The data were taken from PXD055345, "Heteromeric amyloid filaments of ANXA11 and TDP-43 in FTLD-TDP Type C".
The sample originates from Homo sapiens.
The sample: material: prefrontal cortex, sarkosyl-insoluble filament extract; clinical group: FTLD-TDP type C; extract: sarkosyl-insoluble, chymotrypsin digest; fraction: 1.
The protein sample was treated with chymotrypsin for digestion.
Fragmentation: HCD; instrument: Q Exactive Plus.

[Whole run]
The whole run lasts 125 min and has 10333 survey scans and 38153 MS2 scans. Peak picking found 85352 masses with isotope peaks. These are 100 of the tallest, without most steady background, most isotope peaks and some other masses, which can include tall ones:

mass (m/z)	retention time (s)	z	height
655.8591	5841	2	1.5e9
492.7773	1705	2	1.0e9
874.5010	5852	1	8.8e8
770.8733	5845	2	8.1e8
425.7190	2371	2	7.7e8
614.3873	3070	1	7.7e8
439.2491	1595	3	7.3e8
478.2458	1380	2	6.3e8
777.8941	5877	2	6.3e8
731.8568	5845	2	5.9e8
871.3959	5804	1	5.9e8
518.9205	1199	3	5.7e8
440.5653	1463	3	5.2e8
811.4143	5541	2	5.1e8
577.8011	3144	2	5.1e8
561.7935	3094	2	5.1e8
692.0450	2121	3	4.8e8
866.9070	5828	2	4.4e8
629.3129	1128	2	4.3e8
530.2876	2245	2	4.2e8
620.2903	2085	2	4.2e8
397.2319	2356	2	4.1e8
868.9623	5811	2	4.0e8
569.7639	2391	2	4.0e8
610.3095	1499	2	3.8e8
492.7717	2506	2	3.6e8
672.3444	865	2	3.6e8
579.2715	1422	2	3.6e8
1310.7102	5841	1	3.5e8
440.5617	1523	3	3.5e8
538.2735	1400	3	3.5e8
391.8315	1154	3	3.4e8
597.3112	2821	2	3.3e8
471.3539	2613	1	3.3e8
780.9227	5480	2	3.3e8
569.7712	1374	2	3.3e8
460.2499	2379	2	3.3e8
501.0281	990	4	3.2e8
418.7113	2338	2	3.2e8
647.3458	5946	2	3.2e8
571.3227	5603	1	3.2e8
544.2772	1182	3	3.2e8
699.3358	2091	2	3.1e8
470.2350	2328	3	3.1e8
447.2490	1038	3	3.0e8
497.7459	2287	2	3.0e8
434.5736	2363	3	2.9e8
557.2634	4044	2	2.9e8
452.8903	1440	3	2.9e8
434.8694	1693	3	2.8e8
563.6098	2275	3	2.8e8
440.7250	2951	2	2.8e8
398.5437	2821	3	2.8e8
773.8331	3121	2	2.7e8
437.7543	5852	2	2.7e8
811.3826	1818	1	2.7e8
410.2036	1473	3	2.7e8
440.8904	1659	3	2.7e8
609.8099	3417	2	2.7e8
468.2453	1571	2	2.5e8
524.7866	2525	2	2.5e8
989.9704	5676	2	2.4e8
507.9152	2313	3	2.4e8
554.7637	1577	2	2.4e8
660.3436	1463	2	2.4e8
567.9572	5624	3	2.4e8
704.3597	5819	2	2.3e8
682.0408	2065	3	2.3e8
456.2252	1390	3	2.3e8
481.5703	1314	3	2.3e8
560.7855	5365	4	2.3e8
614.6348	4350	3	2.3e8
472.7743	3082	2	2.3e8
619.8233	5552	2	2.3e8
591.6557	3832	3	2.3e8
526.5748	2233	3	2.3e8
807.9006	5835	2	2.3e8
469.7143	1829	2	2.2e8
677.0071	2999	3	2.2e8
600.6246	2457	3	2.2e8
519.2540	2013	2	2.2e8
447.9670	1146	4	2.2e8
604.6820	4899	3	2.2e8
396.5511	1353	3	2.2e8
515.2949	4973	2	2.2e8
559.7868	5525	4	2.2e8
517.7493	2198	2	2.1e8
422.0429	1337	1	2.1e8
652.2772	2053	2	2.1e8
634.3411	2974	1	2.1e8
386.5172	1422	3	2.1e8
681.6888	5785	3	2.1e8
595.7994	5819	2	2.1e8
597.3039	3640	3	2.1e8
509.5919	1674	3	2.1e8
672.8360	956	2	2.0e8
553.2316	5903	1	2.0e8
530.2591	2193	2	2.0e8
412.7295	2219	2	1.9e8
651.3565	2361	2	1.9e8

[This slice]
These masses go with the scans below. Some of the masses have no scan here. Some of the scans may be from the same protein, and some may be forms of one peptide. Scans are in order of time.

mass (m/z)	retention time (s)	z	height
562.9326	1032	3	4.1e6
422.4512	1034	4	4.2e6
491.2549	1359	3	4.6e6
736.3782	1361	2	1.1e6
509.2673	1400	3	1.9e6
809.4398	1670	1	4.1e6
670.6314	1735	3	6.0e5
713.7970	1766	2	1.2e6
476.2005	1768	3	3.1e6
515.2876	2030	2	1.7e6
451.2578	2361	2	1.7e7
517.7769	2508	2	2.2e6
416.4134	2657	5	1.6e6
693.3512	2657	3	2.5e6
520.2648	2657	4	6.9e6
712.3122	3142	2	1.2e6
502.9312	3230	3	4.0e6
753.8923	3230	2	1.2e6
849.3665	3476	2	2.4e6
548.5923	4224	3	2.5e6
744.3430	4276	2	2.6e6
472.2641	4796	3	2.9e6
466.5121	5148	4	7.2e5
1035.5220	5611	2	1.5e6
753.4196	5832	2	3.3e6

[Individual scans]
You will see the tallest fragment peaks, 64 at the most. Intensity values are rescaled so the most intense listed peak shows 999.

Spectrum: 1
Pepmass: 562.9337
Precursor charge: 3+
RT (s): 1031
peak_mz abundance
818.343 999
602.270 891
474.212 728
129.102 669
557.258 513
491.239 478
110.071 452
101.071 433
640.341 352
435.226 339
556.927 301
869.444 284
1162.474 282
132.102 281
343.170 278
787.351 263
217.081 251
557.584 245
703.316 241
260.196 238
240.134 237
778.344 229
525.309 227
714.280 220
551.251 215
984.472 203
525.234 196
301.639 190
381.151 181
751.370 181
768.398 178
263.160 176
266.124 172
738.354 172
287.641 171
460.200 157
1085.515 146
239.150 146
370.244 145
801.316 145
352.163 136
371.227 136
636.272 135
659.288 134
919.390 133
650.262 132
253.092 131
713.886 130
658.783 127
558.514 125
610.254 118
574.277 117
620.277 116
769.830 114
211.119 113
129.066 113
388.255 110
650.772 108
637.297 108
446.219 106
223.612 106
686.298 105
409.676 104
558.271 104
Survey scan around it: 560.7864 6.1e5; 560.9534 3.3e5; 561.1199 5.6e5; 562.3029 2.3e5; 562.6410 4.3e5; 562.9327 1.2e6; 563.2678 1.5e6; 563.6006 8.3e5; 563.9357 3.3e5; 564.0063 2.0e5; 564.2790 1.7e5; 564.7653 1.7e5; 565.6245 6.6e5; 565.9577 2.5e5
Peptide call: ARDMQTDTQDHQKL (99%)
Assigned peaks: 101.07 = Imm-Q; 110.07 = Imm-H; 132.10 = y1; 211.12 = b2-17; 217.08 = int. TD; 253.09 = int. DH; 260.20 = y2; 263.16 = y4(2+); 266.12 = int. HQ; 301.64 = b5(2+); 343.17 = b3; 352.16 = b6(2+); 370.24 = y3-18; 371.23 = y3-17; 381.15 = int. QDH; 388.26 = y3; 409.68 = b7(2+); 435.23 = y7(2+); 446.22 = a4; 460.20 = b8(2+); 474.21 = b4; 525.31 = y4; 556.93 = p-18(3+); 557.26 = p-17(3+); 574.28 = a5; 602.27 = b5; 640.34 = y5; 703.32 = b6; 751.37 = y6-17; 768.40 = y6; 769.83 = b13-17(2+); 778.34 = b13(2+); 801.32 = b7-17; 818.34 = b7; 869.44 = y7; 919.39 = b8; 984.47 = y8; 1085.52 = y9; 1162.47 = b10

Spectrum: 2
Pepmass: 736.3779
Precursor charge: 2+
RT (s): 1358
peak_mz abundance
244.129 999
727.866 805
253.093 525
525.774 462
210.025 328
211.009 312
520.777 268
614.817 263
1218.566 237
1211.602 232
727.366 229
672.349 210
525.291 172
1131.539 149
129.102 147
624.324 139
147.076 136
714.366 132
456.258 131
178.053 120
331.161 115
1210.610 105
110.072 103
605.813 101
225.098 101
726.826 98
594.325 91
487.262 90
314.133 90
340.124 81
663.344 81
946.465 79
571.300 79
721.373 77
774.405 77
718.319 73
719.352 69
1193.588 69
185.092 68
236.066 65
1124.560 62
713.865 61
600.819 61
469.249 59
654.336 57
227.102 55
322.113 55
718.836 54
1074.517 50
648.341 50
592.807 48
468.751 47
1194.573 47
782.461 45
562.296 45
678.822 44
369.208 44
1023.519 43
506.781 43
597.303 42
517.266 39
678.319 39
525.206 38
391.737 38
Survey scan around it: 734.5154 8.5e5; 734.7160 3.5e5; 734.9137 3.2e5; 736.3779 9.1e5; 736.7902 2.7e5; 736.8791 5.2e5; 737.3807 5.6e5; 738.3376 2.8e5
Peptide call: RRILNEEETSPQ (99%)
Assigned peaks: 147.08 = y1; 185.09 = int. SP; 227.10 = y2-17; 244.13 = y2; 314.13 = y3-17; 331.16 = y3; 391.74 = b6(2+); 456.26 = b7(2+); 520.78 = b8(2+); 562.30 = b9-18(2+); 571.30 = b9(2+); 605.81 = b10-18(2+); 614.82 = b10(2+); 654.34 = b11-18(2+); 663.34 = b11(2+); 727.37 = p-18(2+); 727.87 = p-17(2+); 782.46 = b6; 1023.52 = b8-17; 1124.56 = b9-17; 1210.61 = b10-18; 1211.60 = b10-17

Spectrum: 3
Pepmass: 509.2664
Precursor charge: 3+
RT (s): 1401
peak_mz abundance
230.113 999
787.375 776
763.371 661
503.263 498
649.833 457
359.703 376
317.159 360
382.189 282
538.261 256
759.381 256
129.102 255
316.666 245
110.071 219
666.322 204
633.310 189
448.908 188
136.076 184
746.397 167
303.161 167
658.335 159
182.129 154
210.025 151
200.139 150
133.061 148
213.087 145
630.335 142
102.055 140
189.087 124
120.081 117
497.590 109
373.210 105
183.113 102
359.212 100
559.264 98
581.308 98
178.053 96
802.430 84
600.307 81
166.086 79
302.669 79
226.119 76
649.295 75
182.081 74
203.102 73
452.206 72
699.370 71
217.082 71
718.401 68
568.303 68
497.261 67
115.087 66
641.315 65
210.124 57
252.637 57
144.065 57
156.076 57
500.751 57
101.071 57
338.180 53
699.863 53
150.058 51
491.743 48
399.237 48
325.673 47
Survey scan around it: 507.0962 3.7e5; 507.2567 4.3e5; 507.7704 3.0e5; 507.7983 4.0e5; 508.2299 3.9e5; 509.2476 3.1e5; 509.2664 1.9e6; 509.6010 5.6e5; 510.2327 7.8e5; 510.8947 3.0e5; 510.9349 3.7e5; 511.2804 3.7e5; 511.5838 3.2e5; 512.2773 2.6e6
Peptide call: QVHREIPQAERY (99%)
Assigned peaks: 101.07 = a1; 102.06 = Imm-E; 110.07 = Imm-H; 136.08 = Imm-Y; 182.08 = y1; 200.14 = a2; 210.12 = b2-18; 226.12 = int. PQ; 252.64 = b4-17(2+); 316.67 = b5-18(2+); 317.16 = b5-17(2+); 325.67 = b5(2+); 338.18 = y2; 373.21 = b6-18(2+); 382.19 = y6(2+); 399.24 = int. REI; 503.26 = y8(2+); 538.26 = y4; 581.31 = y9(2+); 633.31 = b5-17; 641.32 = y10-17(2+); 649.30 = y5-17; 649.83 = y10(2+); 666.32 = y5; 699.37 = y11(2+); 746.40 = b6-17; 763.37 = y6

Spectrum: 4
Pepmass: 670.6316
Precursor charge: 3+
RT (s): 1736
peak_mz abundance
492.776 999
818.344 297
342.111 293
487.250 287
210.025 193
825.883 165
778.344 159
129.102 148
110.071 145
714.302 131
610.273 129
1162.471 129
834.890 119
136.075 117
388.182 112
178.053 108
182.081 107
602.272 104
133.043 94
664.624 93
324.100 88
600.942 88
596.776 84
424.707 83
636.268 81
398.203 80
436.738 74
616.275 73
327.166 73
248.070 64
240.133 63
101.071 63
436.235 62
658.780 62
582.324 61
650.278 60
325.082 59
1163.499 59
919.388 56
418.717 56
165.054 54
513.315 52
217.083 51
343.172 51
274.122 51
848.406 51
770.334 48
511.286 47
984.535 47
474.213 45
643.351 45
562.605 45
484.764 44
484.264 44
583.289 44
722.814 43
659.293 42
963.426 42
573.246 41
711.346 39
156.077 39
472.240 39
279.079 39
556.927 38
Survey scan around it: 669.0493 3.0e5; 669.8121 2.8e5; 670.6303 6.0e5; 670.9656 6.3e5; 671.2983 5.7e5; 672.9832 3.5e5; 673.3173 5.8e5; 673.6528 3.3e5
Relative to scan 1, the neutral mass is about 323.09 Da heavier. The peaks in common include that scan's b3, b4, b5, b7, b8, b10 and b13(2+). Moved by the same mass, divided by the ion's charge: scan 1's y2 to 583.29 (y4 here), y3 to 711.35 (y5 here), y4 to 848.41 (y6 here), y4(2+) to 424.71 (y6(2+) here), y5 to 963.43 (y7 here).
Peptide call: ARDMQTDTQDHQKLC(cam)Y (99%)
Assigned peaks: 101.07 = Imm-Q; 110.07 = Imm-H; 133.04 = Imm-C(cam); 136.08 = Imm-Y; 182.08 = y1; 324.10 = y2-18; 342.11 = y2; 343.17 = b3; 424.71 = y6(2+); 474.21 = b4; 583.29 = y4; 596.78 = y9(2+); 602.27 = b5; 650.28 = b11(2+); 664.62 = p-18(3+); 711.35 = y5; 714.30 = b12(2+); 778.34 = b13(2+); 818.34 = b7; 825.88 = b14-18(2+); 834.89 = b14(2+); 848.41 = y6; 919.39 = b8; 963.43 = y7; 1162.47 = b10

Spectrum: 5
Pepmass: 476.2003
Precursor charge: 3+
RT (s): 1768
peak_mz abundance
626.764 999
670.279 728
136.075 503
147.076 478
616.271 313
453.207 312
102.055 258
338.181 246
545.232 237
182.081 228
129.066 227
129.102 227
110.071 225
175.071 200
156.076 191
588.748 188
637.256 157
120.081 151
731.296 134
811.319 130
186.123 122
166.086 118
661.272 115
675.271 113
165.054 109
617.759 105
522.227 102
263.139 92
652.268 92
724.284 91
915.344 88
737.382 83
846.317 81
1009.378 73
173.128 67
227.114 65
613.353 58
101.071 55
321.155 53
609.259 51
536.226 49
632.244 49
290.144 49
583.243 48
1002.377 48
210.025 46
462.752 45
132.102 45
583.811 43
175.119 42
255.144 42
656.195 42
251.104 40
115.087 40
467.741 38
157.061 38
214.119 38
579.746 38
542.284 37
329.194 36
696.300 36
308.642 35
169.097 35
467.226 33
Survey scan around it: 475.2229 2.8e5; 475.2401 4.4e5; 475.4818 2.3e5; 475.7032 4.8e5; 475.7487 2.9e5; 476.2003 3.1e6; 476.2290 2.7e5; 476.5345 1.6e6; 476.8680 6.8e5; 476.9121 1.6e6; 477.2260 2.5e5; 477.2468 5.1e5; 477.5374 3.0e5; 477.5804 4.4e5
Peptide call: SSSRYDDYDRY (99%)
Assigned peaks: 136.08 = Imm-Y; 147.08 = a2; 157.06 = b2-18; 175.07 = b2; 182.08 = y1; 308.64 = y4(2+); 321.16 = y2-17; 338.18 = y2; 453.21 = y3; 522.23 = int. SRYD; 583.24 = y8(2+); 616.27 = y4; 617.76 = y9-18(2+); 626.76 = y9(2+); 661.27 = y10-18(2+); 670.28 = y10(2+); 731.30 = y5; 811.32 = b7; 846.32 = y6; 1009.38 = y7

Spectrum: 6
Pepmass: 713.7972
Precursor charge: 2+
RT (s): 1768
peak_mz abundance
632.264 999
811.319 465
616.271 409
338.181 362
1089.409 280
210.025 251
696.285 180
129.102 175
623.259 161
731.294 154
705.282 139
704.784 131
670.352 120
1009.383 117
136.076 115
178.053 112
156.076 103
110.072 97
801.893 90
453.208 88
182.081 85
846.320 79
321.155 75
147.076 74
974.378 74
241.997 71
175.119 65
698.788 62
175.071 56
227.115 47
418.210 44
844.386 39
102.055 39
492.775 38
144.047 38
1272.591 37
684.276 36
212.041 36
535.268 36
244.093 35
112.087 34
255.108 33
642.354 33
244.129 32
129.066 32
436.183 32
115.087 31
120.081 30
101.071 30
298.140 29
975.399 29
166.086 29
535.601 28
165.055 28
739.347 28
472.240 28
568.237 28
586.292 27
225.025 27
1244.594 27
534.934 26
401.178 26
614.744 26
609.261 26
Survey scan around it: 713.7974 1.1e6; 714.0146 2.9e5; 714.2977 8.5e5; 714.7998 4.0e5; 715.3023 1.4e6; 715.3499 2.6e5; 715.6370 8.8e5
Same neutral mass as scan 5, in a different charge state and at about the same time. Recurring here: scan 5's b7, y1, y2, y3, y4, y5, y6 and y7.
Peptide call: SSSRYDDYDRY (99%)
Assigned peaks: 112.09 = Imm-R-17; 136.08 = Imm-Y; 147.08 = a2; 175.07 = b2; 182.08 = y1; 244.09 = b3-18; 321.16 = y2-17; 338.18 = y2; 401.18 = b4-17; 436.18 = y3-17; 453.21 = y3; 614.74 = b10-17(2+); 616.27 = y4; 623.26 = b10(2+); 696.29 = b6; 704.78 = p-18(2+); 705.28 = p-17(2+); 731.29 = y5; 811.32 = b7; 846.32 = y6; 974.38 = b8; 1009.38 = y7; 1089.41 = b9

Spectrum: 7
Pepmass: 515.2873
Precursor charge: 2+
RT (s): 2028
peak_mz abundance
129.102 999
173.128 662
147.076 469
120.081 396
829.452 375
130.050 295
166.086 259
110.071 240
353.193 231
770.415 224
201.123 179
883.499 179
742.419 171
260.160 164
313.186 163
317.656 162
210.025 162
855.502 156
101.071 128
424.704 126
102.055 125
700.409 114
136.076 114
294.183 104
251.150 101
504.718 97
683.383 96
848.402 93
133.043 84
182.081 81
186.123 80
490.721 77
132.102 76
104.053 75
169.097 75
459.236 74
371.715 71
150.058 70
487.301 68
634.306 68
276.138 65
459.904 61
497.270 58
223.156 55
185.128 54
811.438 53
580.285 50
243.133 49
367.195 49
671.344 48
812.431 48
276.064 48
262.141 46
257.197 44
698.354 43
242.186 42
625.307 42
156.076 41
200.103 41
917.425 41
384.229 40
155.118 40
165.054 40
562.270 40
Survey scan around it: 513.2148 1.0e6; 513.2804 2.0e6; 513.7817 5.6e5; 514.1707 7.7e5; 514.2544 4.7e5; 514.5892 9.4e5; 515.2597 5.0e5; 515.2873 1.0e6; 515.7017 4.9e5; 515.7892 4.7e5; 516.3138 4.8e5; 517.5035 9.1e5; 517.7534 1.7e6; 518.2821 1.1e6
Peptide call: SLEQRGVLQ (99%)
Assigned peaks: 101.07 = Imm-Q; 102.06 = Imm-E; 130.05 = y1-17; 147.08 = y1; 173.13 = a2; 201.12 = b2; 243.13 = y2-17; 260.16 = y2; 671.34 = b6; 683.38 = y6-17; 700.41 = y6; 742.42 = a7; 770.42 = b7; 811.44 = y7-18; 812.43 = y7-17; 829.45 = y7; 855.50 = a8; 883.50 = b8

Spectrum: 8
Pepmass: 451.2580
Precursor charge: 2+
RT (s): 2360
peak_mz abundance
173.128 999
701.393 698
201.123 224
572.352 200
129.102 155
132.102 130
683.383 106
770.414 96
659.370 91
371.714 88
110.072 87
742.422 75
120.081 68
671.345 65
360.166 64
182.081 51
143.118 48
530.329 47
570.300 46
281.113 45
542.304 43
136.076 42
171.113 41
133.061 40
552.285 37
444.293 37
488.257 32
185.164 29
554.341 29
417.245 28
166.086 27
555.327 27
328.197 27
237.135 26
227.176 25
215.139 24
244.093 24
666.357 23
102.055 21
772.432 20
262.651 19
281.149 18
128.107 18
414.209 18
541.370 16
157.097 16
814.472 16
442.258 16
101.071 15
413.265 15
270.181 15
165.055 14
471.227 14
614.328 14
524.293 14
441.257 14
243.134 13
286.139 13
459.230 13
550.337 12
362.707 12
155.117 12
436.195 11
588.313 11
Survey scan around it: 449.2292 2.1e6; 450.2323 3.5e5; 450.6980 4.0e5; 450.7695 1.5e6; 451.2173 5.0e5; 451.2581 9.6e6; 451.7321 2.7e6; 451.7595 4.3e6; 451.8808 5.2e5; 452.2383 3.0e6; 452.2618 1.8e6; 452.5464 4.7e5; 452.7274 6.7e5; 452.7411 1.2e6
Against scan 7, the neutral mass is about 128.06 Da lighter. Recurring here: scan 7's b2, b6 and b7. Moved by the same mass: that scan's y2 to 132.10 (y1 here), y6 to 572.35 (y5 here), y7 to 701.39 (y6 here).
Peptide call: SLEQRGVL (99%)
Assigned peaks: 101.07 = Imm-Q; 102.06 = Imm-E; 129.10 = int. GV-28; 132.10 = y1; 157.10 = int. GV; 173.13 = a2; 201.12 = b2; 215.14 = int. LE-28; 243.13 = int. LE; 270.18 = y3-18; 414.21 = int. EQR; 441.26 = int. QRGV; 442.26 = p-18(2+); 444.29 = y4; 471.23 = int. EQRG; 555.33 = y5-17; 572.35 = y5; 614.33 = b5; 671.35 = b6; 683.38 = y6-18; 701.39 = y6; 742.42 = a7; 770.41 = b7; 814.47 = y7

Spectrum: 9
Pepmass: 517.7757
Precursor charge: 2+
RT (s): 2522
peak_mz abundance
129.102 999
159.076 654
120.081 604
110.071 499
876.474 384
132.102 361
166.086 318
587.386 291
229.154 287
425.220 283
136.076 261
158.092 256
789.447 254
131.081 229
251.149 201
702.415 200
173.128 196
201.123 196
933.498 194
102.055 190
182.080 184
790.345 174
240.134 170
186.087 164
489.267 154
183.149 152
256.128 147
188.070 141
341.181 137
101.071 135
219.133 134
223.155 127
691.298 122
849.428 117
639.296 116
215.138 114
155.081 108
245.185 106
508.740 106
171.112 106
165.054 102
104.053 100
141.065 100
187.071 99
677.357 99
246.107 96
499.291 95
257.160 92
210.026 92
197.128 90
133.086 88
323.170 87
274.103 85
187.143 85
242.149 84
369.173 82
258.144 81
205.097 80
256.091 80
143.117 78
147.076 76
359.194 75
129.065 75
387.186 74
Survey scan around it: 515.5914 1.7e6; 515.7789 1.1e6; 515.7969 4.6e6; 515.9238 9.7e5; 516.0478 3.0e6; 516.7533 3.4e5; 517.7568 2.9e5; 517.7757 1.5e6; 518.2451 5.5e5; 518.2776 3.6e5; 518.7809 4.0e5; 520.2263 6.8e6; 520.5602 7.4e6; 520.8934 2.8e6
Peptide call: TGSSDSRVIL (99%)
Assigned peaks: 131.08 = a2; 132.10 = y1; 141.07 = b2-18; 159.08 = b2; 245.19 = y2; 246.11 = b3; 587.39 = y5; 691.30 = b7; 702.42 = y6; 789.45 = y7; 876.47 = y8; 933.50 = y9

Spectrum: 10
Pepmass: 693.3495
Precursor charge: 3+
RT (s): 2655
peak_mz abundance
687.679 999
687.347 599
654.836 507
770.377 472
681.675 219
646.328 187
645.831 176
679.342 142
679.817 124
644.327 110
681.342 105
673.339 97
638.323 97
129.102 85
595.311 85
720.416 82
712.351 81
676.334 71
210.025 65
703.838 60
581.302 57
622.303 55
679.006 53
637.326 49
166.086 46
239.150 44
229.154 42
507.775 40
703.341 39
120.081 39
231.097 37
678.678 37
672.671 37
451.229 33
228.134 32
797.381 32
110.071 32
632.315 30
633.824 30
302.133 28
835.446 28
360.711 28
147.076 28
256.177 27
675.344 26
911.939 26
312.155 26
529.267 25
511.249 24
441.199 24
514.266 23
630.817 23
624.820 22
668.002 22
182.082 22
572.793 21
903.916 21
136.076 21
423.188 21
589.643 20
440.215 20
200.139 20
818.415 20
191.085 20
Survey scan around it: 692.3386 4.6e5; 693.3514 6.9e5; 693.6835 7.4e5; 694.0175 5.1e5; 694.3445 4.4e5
Peptide call: VRNVADDTRSEDLRREF (99%)
Assigned peaks: 120.08 = b2-17(2+); 166.09 = y1; 239.15 = b2-17; 256.18 = b2; 360.71 = y5(2+); 451.23 = y3; 514.27 = b9(2+); 595.31 = y9-18(2+); 622.30 = b11(2+); 638.32 = b6-17; 645.83 = y10-18(2+); 646.33 = y10-17(2+); 654.84 = y10(2+); 679.82 = b12(2+); 687.35 = p-18(3+); 687.68 = p-17(3+); 703.34 = y11-18(2+); 703.84 = y11-17(2+); 712.35 = y11(2+); 720.42 = y5; 770.38 = b7; 818.42 = y6-17; 835.45 = y6; 911.94 = y15(2+)

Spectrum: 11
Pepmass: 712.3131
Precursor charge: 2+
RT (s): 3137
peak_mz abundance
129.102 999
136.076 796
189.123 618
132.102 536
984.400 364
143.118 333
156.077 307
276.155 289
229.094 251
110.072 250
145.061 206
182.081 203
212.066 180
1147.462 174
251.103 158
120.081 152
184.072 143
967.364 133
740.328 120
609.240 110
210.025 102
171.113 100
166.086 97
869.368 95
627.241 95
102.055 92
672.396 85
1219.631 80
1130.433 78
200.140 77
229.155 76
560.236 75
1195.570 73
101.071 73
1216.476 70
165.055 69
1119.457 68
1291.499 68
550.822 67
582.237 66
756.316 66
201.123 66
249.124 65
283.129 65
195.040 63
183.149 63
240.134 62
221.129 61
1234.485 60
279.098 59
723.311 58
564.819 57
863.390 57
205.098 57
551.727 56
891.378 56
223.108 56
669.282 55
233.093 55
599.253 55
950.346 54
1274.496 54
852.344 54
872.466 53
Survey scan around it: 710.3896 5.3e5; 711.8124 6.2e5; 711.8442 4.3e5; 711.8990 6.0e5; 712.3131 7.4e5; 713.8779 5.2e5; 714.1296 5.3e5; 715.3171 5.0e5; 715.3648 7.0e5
Peptide call: NNSSSHLEDYSGL selected as M+1 (99%)
Assigned peaks: 102.06 = Imm-E; 110.07 = Imm-H; 132.10 = y1; 136.08 = Imm-Y; 145.06 = int. SG; 171.11 = y2-18; 189.12 = y2; 212.07 = b2-17; 223.11 = int. YS-28; 229.09 = b2; 233.09 = int. YS-18; 251.10 = int. YS; 276.16 = y3; 279.10 = int. DY; 599.25 = a6; 609.24 = b6-18; 627.24 = b6; 723.31 = b7-17; 740.33 = b7; 852.34 = b8-17; 869.37 = b8; 967.36 = b9-17; 984.40 = b9; 1130.43 = b10-17; 1147.46 = b10; 1216.48 = b11-18; 1234.49 = b11; 1274.50 = b12-17; 1291.50 = b12

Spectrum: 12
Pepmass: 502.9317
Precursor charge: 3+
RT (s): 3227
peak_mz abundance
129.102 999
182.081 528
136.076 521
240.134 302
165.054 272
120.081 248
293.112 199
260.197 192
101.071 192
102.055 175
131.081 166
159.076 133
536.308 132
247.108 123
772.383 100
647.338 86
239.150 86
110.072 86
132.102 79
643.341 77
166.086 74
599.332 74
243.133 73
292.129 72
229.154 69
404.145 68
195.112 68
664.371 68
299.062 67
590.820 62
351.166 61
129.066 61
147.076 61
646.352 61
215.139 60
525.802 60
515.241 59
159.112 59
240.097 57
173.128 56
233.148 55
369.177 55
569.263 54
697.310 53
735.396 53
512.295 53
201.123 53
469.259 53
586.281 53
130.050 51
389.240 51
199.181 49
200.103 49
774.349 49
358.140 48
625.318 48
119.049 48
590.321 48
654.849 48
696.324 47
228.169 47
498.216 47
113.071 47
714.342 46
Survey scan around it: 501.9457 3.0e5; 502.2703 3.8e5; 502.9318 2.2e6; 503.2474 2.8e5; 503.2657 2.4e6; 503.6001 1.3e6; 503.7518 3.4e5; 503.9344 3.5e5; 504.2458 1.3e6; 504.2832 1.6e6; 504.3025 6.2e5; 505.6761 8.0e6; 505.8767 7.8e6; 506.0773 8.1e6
Peptide call: ASVKEQEAQFEKL (99%)
Assigned peaks: 101.07 = Imm-Q; 102.06 = Imm-E; 120.08 = Imm-F; 131.08 = a2; 132.10 = y1; 159.08 = b2; 240.13 = b3-18; 260.20 = y2; 389.24 = y3; 536.31 = y4; 625.32 = y10(2+); 643.34 = b6; 646.35 = y5-18; 647.34 = y5-17; 664.37 = y5; 735.40 = y6; 772.38 = b7

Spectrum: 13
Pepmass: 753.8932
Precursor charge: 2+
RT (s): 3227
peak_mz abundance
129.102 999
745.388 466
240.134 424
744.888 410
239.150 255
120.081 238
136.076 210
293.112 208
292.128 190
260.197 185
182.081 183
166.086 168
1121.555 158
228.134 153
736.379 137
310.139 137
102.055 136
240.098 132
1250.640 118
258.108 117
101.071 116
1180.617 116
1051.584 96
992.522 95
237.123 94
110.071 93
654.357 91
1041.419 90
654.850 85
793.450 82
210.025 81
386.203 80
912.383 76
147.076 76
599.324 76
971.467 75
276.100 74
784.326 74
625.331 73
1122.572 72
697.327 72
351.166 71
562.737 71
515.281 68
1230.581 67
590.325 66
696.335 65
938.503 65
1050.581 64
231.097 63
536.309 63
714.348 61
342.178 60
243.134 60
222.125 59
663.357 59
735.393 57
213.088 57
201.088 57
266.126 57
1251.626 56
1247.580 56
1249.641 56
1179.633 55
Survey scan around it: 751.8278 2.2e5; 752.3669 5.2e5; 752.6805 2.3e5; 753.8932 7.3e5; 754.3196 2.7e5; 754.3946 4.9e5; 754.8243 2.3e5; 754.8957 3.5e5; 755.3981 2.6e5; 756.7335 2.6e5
Same neutral mass as scan 12, at another charge and at about the same time. The peaks in common include that scan's y2, y4, y6 and y10(2+).
Peptide call: ASVKEQEAQFEKL (99%)
Assigned peaks: 101.07 = Imm-Q; 102.06 = Imm-E; 120.08 = Imm-F; 240.13 = b3-18; 260.20 = y2; 386.20 = int. KEQ; 515.28 = b5; 536.31 = y4; 625.33 = y10(2+); 735.39 = y6; 744.89 = p-18(2+); 745.39 = p-17(2+); 971.47 = b9; 992.52 = y8; 1121.56 = y9; 1230.58 = b11-17; 1247.58 = b11; 1249.64 = y10

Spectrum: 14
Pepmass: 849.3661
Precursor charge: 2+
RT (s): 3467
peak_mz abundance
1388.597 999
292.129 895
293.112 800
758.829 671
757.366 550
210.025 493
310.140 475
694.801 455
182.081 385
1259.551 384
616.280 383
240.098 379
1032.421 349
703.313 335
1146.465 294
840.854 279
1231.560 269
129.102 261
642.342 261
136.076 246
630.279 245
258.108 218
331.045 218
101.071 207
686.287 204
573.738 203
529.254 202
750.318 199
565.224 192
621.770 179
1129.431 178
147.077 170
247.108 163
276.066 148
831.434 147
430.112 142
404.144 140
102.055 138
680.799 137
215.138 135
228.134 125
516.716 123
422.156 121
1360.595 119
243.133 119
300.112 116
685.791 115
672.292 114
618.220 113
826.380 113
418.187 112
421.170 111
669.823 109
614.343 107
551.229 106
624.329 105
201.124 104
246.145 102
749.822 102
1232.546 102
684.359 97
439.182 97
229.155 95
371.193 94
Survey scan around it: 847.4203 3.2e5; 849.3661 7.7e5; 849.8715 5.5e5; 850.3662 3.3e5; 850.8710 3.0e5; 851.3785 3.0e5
Peptide call: INGGQDC(cam)PGVNFEYQ (90%)
Assigned peaks: 101.07 = Imm-Q; 102.06 = Imm-E; 136.08 = Imm-Y; 147.08 = y1; 228.13 = b2; 292.13 = y2-18; 293.11 = y2-17; 310.14 = y2; 421.17 = y3-18; 422.16 = y3-17; 439.18 = y3; 840.85 = p-17(2+); 1231.56 = a12; 1259.55 = b12; 1360.60 = a13; 1388.60 = b13

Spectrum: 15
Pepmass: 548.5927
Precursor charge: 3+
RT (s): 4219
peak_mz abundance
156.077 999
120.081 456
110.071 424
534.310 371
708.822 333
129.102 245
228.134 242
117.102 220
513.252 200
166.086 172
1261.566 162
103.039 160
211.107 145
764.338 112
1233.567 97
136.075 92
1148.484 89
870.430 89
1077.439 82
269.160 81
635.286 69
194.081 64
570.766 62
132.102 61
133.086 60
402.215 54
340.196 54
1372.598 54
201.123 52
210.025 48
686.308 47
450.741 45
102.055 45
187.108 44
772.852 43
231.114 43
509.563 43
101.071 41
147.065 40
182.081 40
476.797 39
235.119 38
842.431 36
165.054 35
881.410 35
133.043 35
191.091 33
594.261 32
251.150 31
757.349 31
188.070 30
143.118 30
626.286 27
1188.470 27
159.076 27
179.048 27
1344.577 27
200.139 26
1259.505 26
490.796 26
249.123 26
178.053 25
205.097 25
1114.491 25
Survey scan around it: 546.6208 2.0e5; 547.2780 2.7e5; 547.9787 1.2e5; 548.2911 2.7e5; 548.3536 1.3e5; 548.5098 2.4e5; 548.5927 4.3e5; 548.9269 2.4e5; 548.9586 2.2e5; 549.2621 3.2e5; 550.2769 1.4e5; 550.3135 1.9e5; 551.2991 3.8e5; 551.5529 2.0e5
Peptide call: VQFEDVRDAEDALH (99%)
Assigned peaks: 101.07 = Imm-Q; 102.06 = Imm-E; 110.07 = Imm-H; 120.08 = Imm-F; 156.08 = y1; 200.14 = a2; 211.11 = b2-17; 228.13 = b2; 251.15 = y2-18; 269.16 = y2; 340.20 = y3; 513.25 = y9(2+); 570.77 = y10(2+); 626.29 = y11-18(2+); 635.29 = y11(2+); 708.82 = y12(2+); 764.34 = y13-17(2+); 772.85 = y13(2+)

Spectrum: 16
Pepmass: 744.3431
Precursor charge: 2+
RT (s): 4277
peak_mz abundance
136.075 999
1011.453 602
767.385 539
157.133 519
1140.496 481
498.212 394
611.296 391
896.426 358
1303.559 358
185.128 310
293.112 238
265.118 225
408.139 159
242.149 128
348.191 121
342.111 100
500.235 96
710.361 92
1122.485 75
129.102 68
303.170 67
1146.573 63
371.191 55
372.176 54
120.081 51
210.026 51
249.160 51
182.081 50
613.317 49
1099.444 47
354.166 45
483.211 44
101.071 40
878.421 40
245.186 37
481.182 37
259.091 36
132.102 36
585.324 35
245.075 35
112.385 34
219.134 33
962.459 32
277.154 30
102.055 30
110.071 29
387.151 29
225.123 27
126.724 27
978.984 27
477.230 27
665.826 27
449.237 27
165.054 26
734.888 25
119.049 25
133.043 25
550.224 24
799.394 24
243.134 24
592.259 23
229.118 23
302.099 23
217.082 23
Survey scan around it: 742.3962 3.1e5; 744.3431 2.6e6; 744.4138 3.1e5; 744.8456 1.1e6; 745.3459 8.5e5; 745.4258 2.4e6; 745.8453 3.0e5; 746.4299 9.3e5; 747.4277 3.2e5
Peptide call: ALYEDEGVIRC(cam)Y (99%)
Assigned peaks: 102.06 = Imm-E; 133.04 = Imm-C(cam); 136.08 = Imm-Y; 157.13 = a2; 182.08 = y1; 185.13 = b2; 217.08 = int. ED-28; 245.08 = int. ED; 249.16 = int. LY-28; 265.12 = int. YE-28; 277.15 = int. LY; 293.11 = int. YE; 302.10 = int. DEG; 342.11 = y2; 348.19 = b3; 408.14 = int. YED; 449.24 = a4; 477.23 = b4; 481.18 = y3-17; 498.21 = y3; 592.26 = b5; 611.30 = y4; 710.36 = y5; 767.39 = y6; 878.42 = y7-18; 896.43 = y7; 1011.45 = y8; 1122.49 = y9-18; 1140.50 = y9; 1146.57 = b10; 1303.56 = y10

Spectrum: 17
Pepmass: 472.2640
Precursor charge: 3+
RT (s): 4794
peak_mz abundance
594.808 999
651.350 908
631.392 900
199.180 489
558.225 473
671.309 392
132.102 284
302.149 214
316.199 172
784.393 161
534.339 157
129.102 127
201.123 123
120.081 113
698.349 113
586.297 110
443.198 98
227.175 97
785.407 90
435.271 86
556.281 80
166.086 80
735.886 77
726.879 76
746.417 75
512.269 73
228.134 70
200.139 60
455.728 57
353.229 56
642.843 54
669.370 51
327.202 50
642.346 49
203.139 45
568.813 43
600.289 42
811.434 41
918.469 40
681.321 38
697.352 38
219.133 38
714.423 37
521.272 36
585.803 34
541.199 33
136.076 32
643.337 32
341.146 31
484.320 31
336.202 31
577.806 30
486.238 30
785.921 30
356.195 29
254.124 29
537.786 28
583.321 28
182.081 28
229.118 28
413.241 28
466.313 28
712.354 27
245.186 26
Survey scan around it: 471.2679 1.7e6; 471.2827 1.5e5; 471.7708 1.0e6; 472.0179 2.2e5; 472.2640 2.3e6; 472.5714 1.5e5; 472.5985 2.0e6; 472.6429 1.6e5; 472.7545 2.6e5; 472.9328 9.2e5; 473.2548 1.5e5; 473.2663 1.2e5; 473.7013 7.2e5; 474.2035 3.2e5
Peptide call: LLNRGDDPVRIF (99%)
Assigned peaks: 120.08 = Imm-F; 166.09 = y1; 199.18 = a2; 200.14 = int. LN-28; 227.18 = b2; 228.13 = int. LN; 316.20 = y5(2+); 353.23 = int. PVR; 435.27 = y3; 443.20 = int. NRGD; 466.31 = int. PVRI; 534.34 = y4; 537.79 = y9(2+); 568.81 = b10(2+); 585.80 = y10-18(2+); 586.30 = y10-17(2+); 594.81 = y10(2+); 631.39 = y5; 642.35 = y11-18(2+); 642.84 = y11-17(2+); 651.35 = y11(2+); 669.37 = b6; 746.42 = y6; 784.39 = b7; 918.47 = y8

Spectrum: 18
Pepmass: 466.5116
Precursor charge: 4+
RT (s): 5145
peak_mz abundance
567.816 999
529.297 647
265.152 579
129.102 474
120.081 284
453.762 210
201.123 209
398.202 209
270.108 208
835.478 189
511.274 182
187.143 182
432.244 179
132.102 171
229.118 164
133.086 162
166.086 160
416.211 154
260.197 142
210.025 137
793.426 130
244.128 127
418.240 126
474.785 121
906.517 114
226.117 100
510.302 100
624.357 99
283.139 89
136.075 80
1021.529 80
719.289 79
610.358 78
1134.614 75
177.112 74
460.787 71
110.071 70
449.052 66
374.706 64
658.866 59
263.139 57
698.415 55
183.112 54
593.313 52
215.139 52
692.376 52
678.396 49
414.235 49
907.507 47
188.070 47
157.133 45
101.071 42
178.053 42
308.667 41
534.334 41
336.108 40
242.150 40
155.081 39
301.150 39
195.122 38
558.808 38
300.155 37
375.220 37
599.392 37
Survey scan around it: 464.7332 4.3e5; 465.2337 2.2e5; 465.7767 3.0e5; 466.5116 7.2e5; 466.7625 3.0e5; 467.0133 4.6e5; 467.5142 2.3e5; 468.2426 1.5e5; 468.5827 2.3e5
Peptide call: IDITVRHIADLSPGDKL (99%)
Assigned peaks: 110.07 = Imm-H; 132.10 = y1; 155.08 = int. PG; 187.14 = int. IT-28; 201.12 = a2; 215.14 = int. IT; 229.12 = b2; 244.13 = int. DK; 260.20 = y2; 265.15 = y5(2+); 270.11 = int. PGD; 300.16 = y6-17(2+); 301.15 = int. GDK; 308.67 = y6(2+); 375.22 = y3; 398.20 = int. PGDK; 414.24 = y4-18; 418.24 = b7(2+); 432.24 = y4; 474.79 = b8(2+); 510.30 = b9(2+); 529.30 = y5; 558.81 = b10-18(2+); 567.82 = b10(2+); 624.36 = b11(2+); 658.87 = b12-18(2+); 698.42 = b6; 835.48 = b7; 1134.61 = b10

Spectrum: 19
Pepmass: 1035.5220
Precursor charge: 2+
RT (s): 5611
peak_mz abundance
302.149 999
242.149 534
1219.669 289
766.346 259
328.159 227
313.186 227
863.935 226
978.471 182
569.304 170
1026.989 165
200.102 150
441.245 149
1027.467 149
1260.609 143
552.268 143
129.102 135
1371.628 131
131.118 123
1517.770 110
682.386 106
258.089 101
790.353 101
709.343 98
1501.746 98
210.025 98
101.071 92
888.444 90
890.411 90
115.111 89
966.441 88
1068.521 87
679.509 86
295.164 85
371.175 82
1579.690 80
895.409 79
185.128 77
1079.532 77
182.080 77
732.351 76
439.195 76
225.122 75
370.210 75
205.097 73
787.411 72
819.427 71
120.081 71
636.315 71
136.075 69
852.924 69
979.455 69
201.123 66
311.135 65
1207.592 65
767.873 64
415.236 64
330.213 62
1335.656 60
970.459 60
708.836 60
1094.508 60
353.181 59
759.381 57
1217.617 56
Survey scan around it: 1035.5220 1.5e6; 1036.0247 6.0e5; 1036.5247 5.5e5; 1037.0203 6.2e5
Peptide call: IQAQQLQGEALHQMQALY (99%)
Assigned peaks: 101.07 = Imm-Q; 136.08 = Imm-Y; 182.08 = y1; 225.12 = b2-17; 242.15 = b2; 295.16 = y2; 313.19 = b3; 328.16 = int. QAQ; 370.21 = int. QQL; 441.25 = b4; 552.27 = b5-17; 569.30 = b5; 682.39 = b6; 852.92 = b15(2+); 888.44 = b16(2+); 890.41 = y7; 970.46 = y17-17(2+); 1260.61 = y11; 1371.63 = y12-17; 1501.75 = y13

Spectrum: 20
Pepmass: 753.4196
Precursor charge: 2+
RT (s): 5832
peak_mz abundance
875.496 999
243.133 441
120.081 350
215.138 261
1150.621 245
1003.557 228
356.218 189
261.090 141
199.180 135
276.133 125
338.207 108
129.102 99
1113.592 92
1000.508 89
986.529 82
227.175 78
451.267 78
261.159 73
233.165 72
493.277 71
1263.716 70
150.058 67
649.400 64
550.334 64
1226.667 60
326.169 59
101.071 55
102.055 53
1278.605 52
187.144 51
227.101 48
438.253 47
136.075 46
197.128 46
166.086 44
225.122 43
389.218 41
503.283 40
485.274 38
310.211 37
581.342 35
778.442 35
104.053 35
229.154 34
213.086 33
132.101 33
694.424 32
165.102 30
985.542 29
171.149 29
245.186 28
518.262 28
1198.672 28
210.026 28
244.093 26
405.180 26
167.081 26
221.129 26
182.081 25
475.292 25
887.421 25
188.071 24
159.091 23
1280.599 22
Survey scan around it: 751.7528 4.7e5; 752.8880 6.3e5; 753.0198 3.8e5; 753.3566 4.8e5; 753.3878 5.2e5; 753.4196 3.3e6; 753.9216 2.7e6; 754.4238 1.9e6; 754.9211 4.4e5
Peptide call: ELLFQPEVVRIY (99%)
Assigned peaks: 101.07 = Imm-Q; 102.06 = a1; 120.08 = Imm-F; 136.08 = Imm-Y; 182.08 = y1; 199.18 = int. LL-28; 215.14 = a2; 225.12 = b2-18; 227.10 = int. PE; 227.18 = int. LL; 233.17 = int. LF-28; 243.13 = b2; 261.16 = int. LF; 276.13 = int. FQ; 326.17 = int. PEV; 338.21 = b3-18; 356.22 = b3; 389.22 = int. LFQ; 438.25 = y7(2+); 451.27 = y3; 475.29 = a4; 485.27 = b4-18; 493.28 = y8-18(2+); 503.28 = b4; 550.33 = y4; 581.34 = int. PEVVR; 649.40 = y5; 694.42 = int. PEVVRI; 778.44 = y6; 875.50 = y7; 985.54 = y8-18; 986.53 = y8-17; 1003.56 = y8; 1150.62 = y9; 1263.72 = y10

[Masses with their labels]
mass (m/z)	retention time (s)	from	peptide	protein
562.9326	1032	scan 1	ARDMQTDTQDHQKL	NCKIPSD
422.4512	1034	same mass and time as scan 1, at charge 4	ARDMQTDTQDHQKL	NCKIPSD
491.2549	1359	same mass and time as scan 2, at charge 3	RRILNEEETSPQ	NCKIPSD
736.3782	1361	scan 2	RRILNEEETSPQ	NCKIPSD
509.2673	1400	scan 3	QVHREIPQAERY	CTNND1
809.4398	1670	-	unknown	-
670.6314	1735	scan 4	ARDMQTDTQDHQKLC(cam)Y	NCKIPSD
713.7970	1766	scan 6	SSSRYDDYDRY	SRSF10
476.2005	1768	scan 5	SSSRYDDYDRY	SRSF10
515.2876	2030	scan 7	SLEQRGVLQ	NCKIPSD
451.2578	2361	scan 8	SLEQRGVL	NCKIPSD
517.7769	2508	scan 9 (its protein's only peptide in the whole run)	TGSSDSRVIL	EIPR1 (rests on one peptide)
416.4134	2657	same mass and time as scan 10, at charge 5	VRNVADDTRSEDLRREF	SRSF10
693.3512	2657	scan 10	VRNVADDTRSEDLRREF	SRSF10
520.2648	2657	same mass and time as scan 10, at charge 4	VRNVADDTRSEDLRREF	SRSF10
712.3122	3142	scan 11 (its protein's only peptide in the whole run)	NNSSSHLEDYSGL selected as M+1	STAT5B (or a close relative) (rests on one peptide)
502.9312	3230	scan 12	ASVKEQEAQFEKL	CTNND1
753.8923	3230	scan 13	ASVKEQEAQFEKL	CTNND1
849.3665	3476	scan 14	INGGQDC(cam)PGVNFEYQ	-
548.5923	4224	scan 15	VQFEDVRDAEDALH	SRSF10
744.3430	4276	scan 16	ALYEDEGVIRC(cam)Y	NCKIPSD
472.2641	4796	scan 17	LLNRGDDPVRIF	NCKIPSD
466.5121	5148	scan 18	IDITVRHIADLSPGDKL	NCKIPSD
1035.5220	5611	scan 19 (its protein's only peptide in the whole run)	IQAQQLQGEALHQMQALY	STAT5B (rests on one peptide)
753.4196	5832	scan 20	ELLFQPEVVRIY	CTNND1

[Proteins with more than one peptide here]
- Scans 1, 2, 4, 7, 8, 16, 17 and 18: 8 peptides of NCK-interacting protein with SH3 domain (NCKIPSD, Q9NZQ3). These scans cover residues 86-94, 402-413, 488-503, 593-604, 640-656 and 688-699 of its 722 residues.
- Scans 3, 12, 13 and 20: 3 peptides of Catenin delta-1 (CTNND1, O60716). These scans cover residues 14-26, 589-600 and 657-668 of its 968 residues.
- Scans 5, 6, 10 and 15: 3 peptides of Serine/arginine-rich splicing factor 10 (SRSF10, O75494). These scans cover residues 14-30, 56-69 and 106-116 of its 262 residues.
- Scans 11 and 19: 2 peptides of Signal transducer and activator of transcription 5B (STAT5B, P51692). These scans cover residues 5-22 and 539-551 of its 787 residues. 1 of the peptides could also come from a close relative.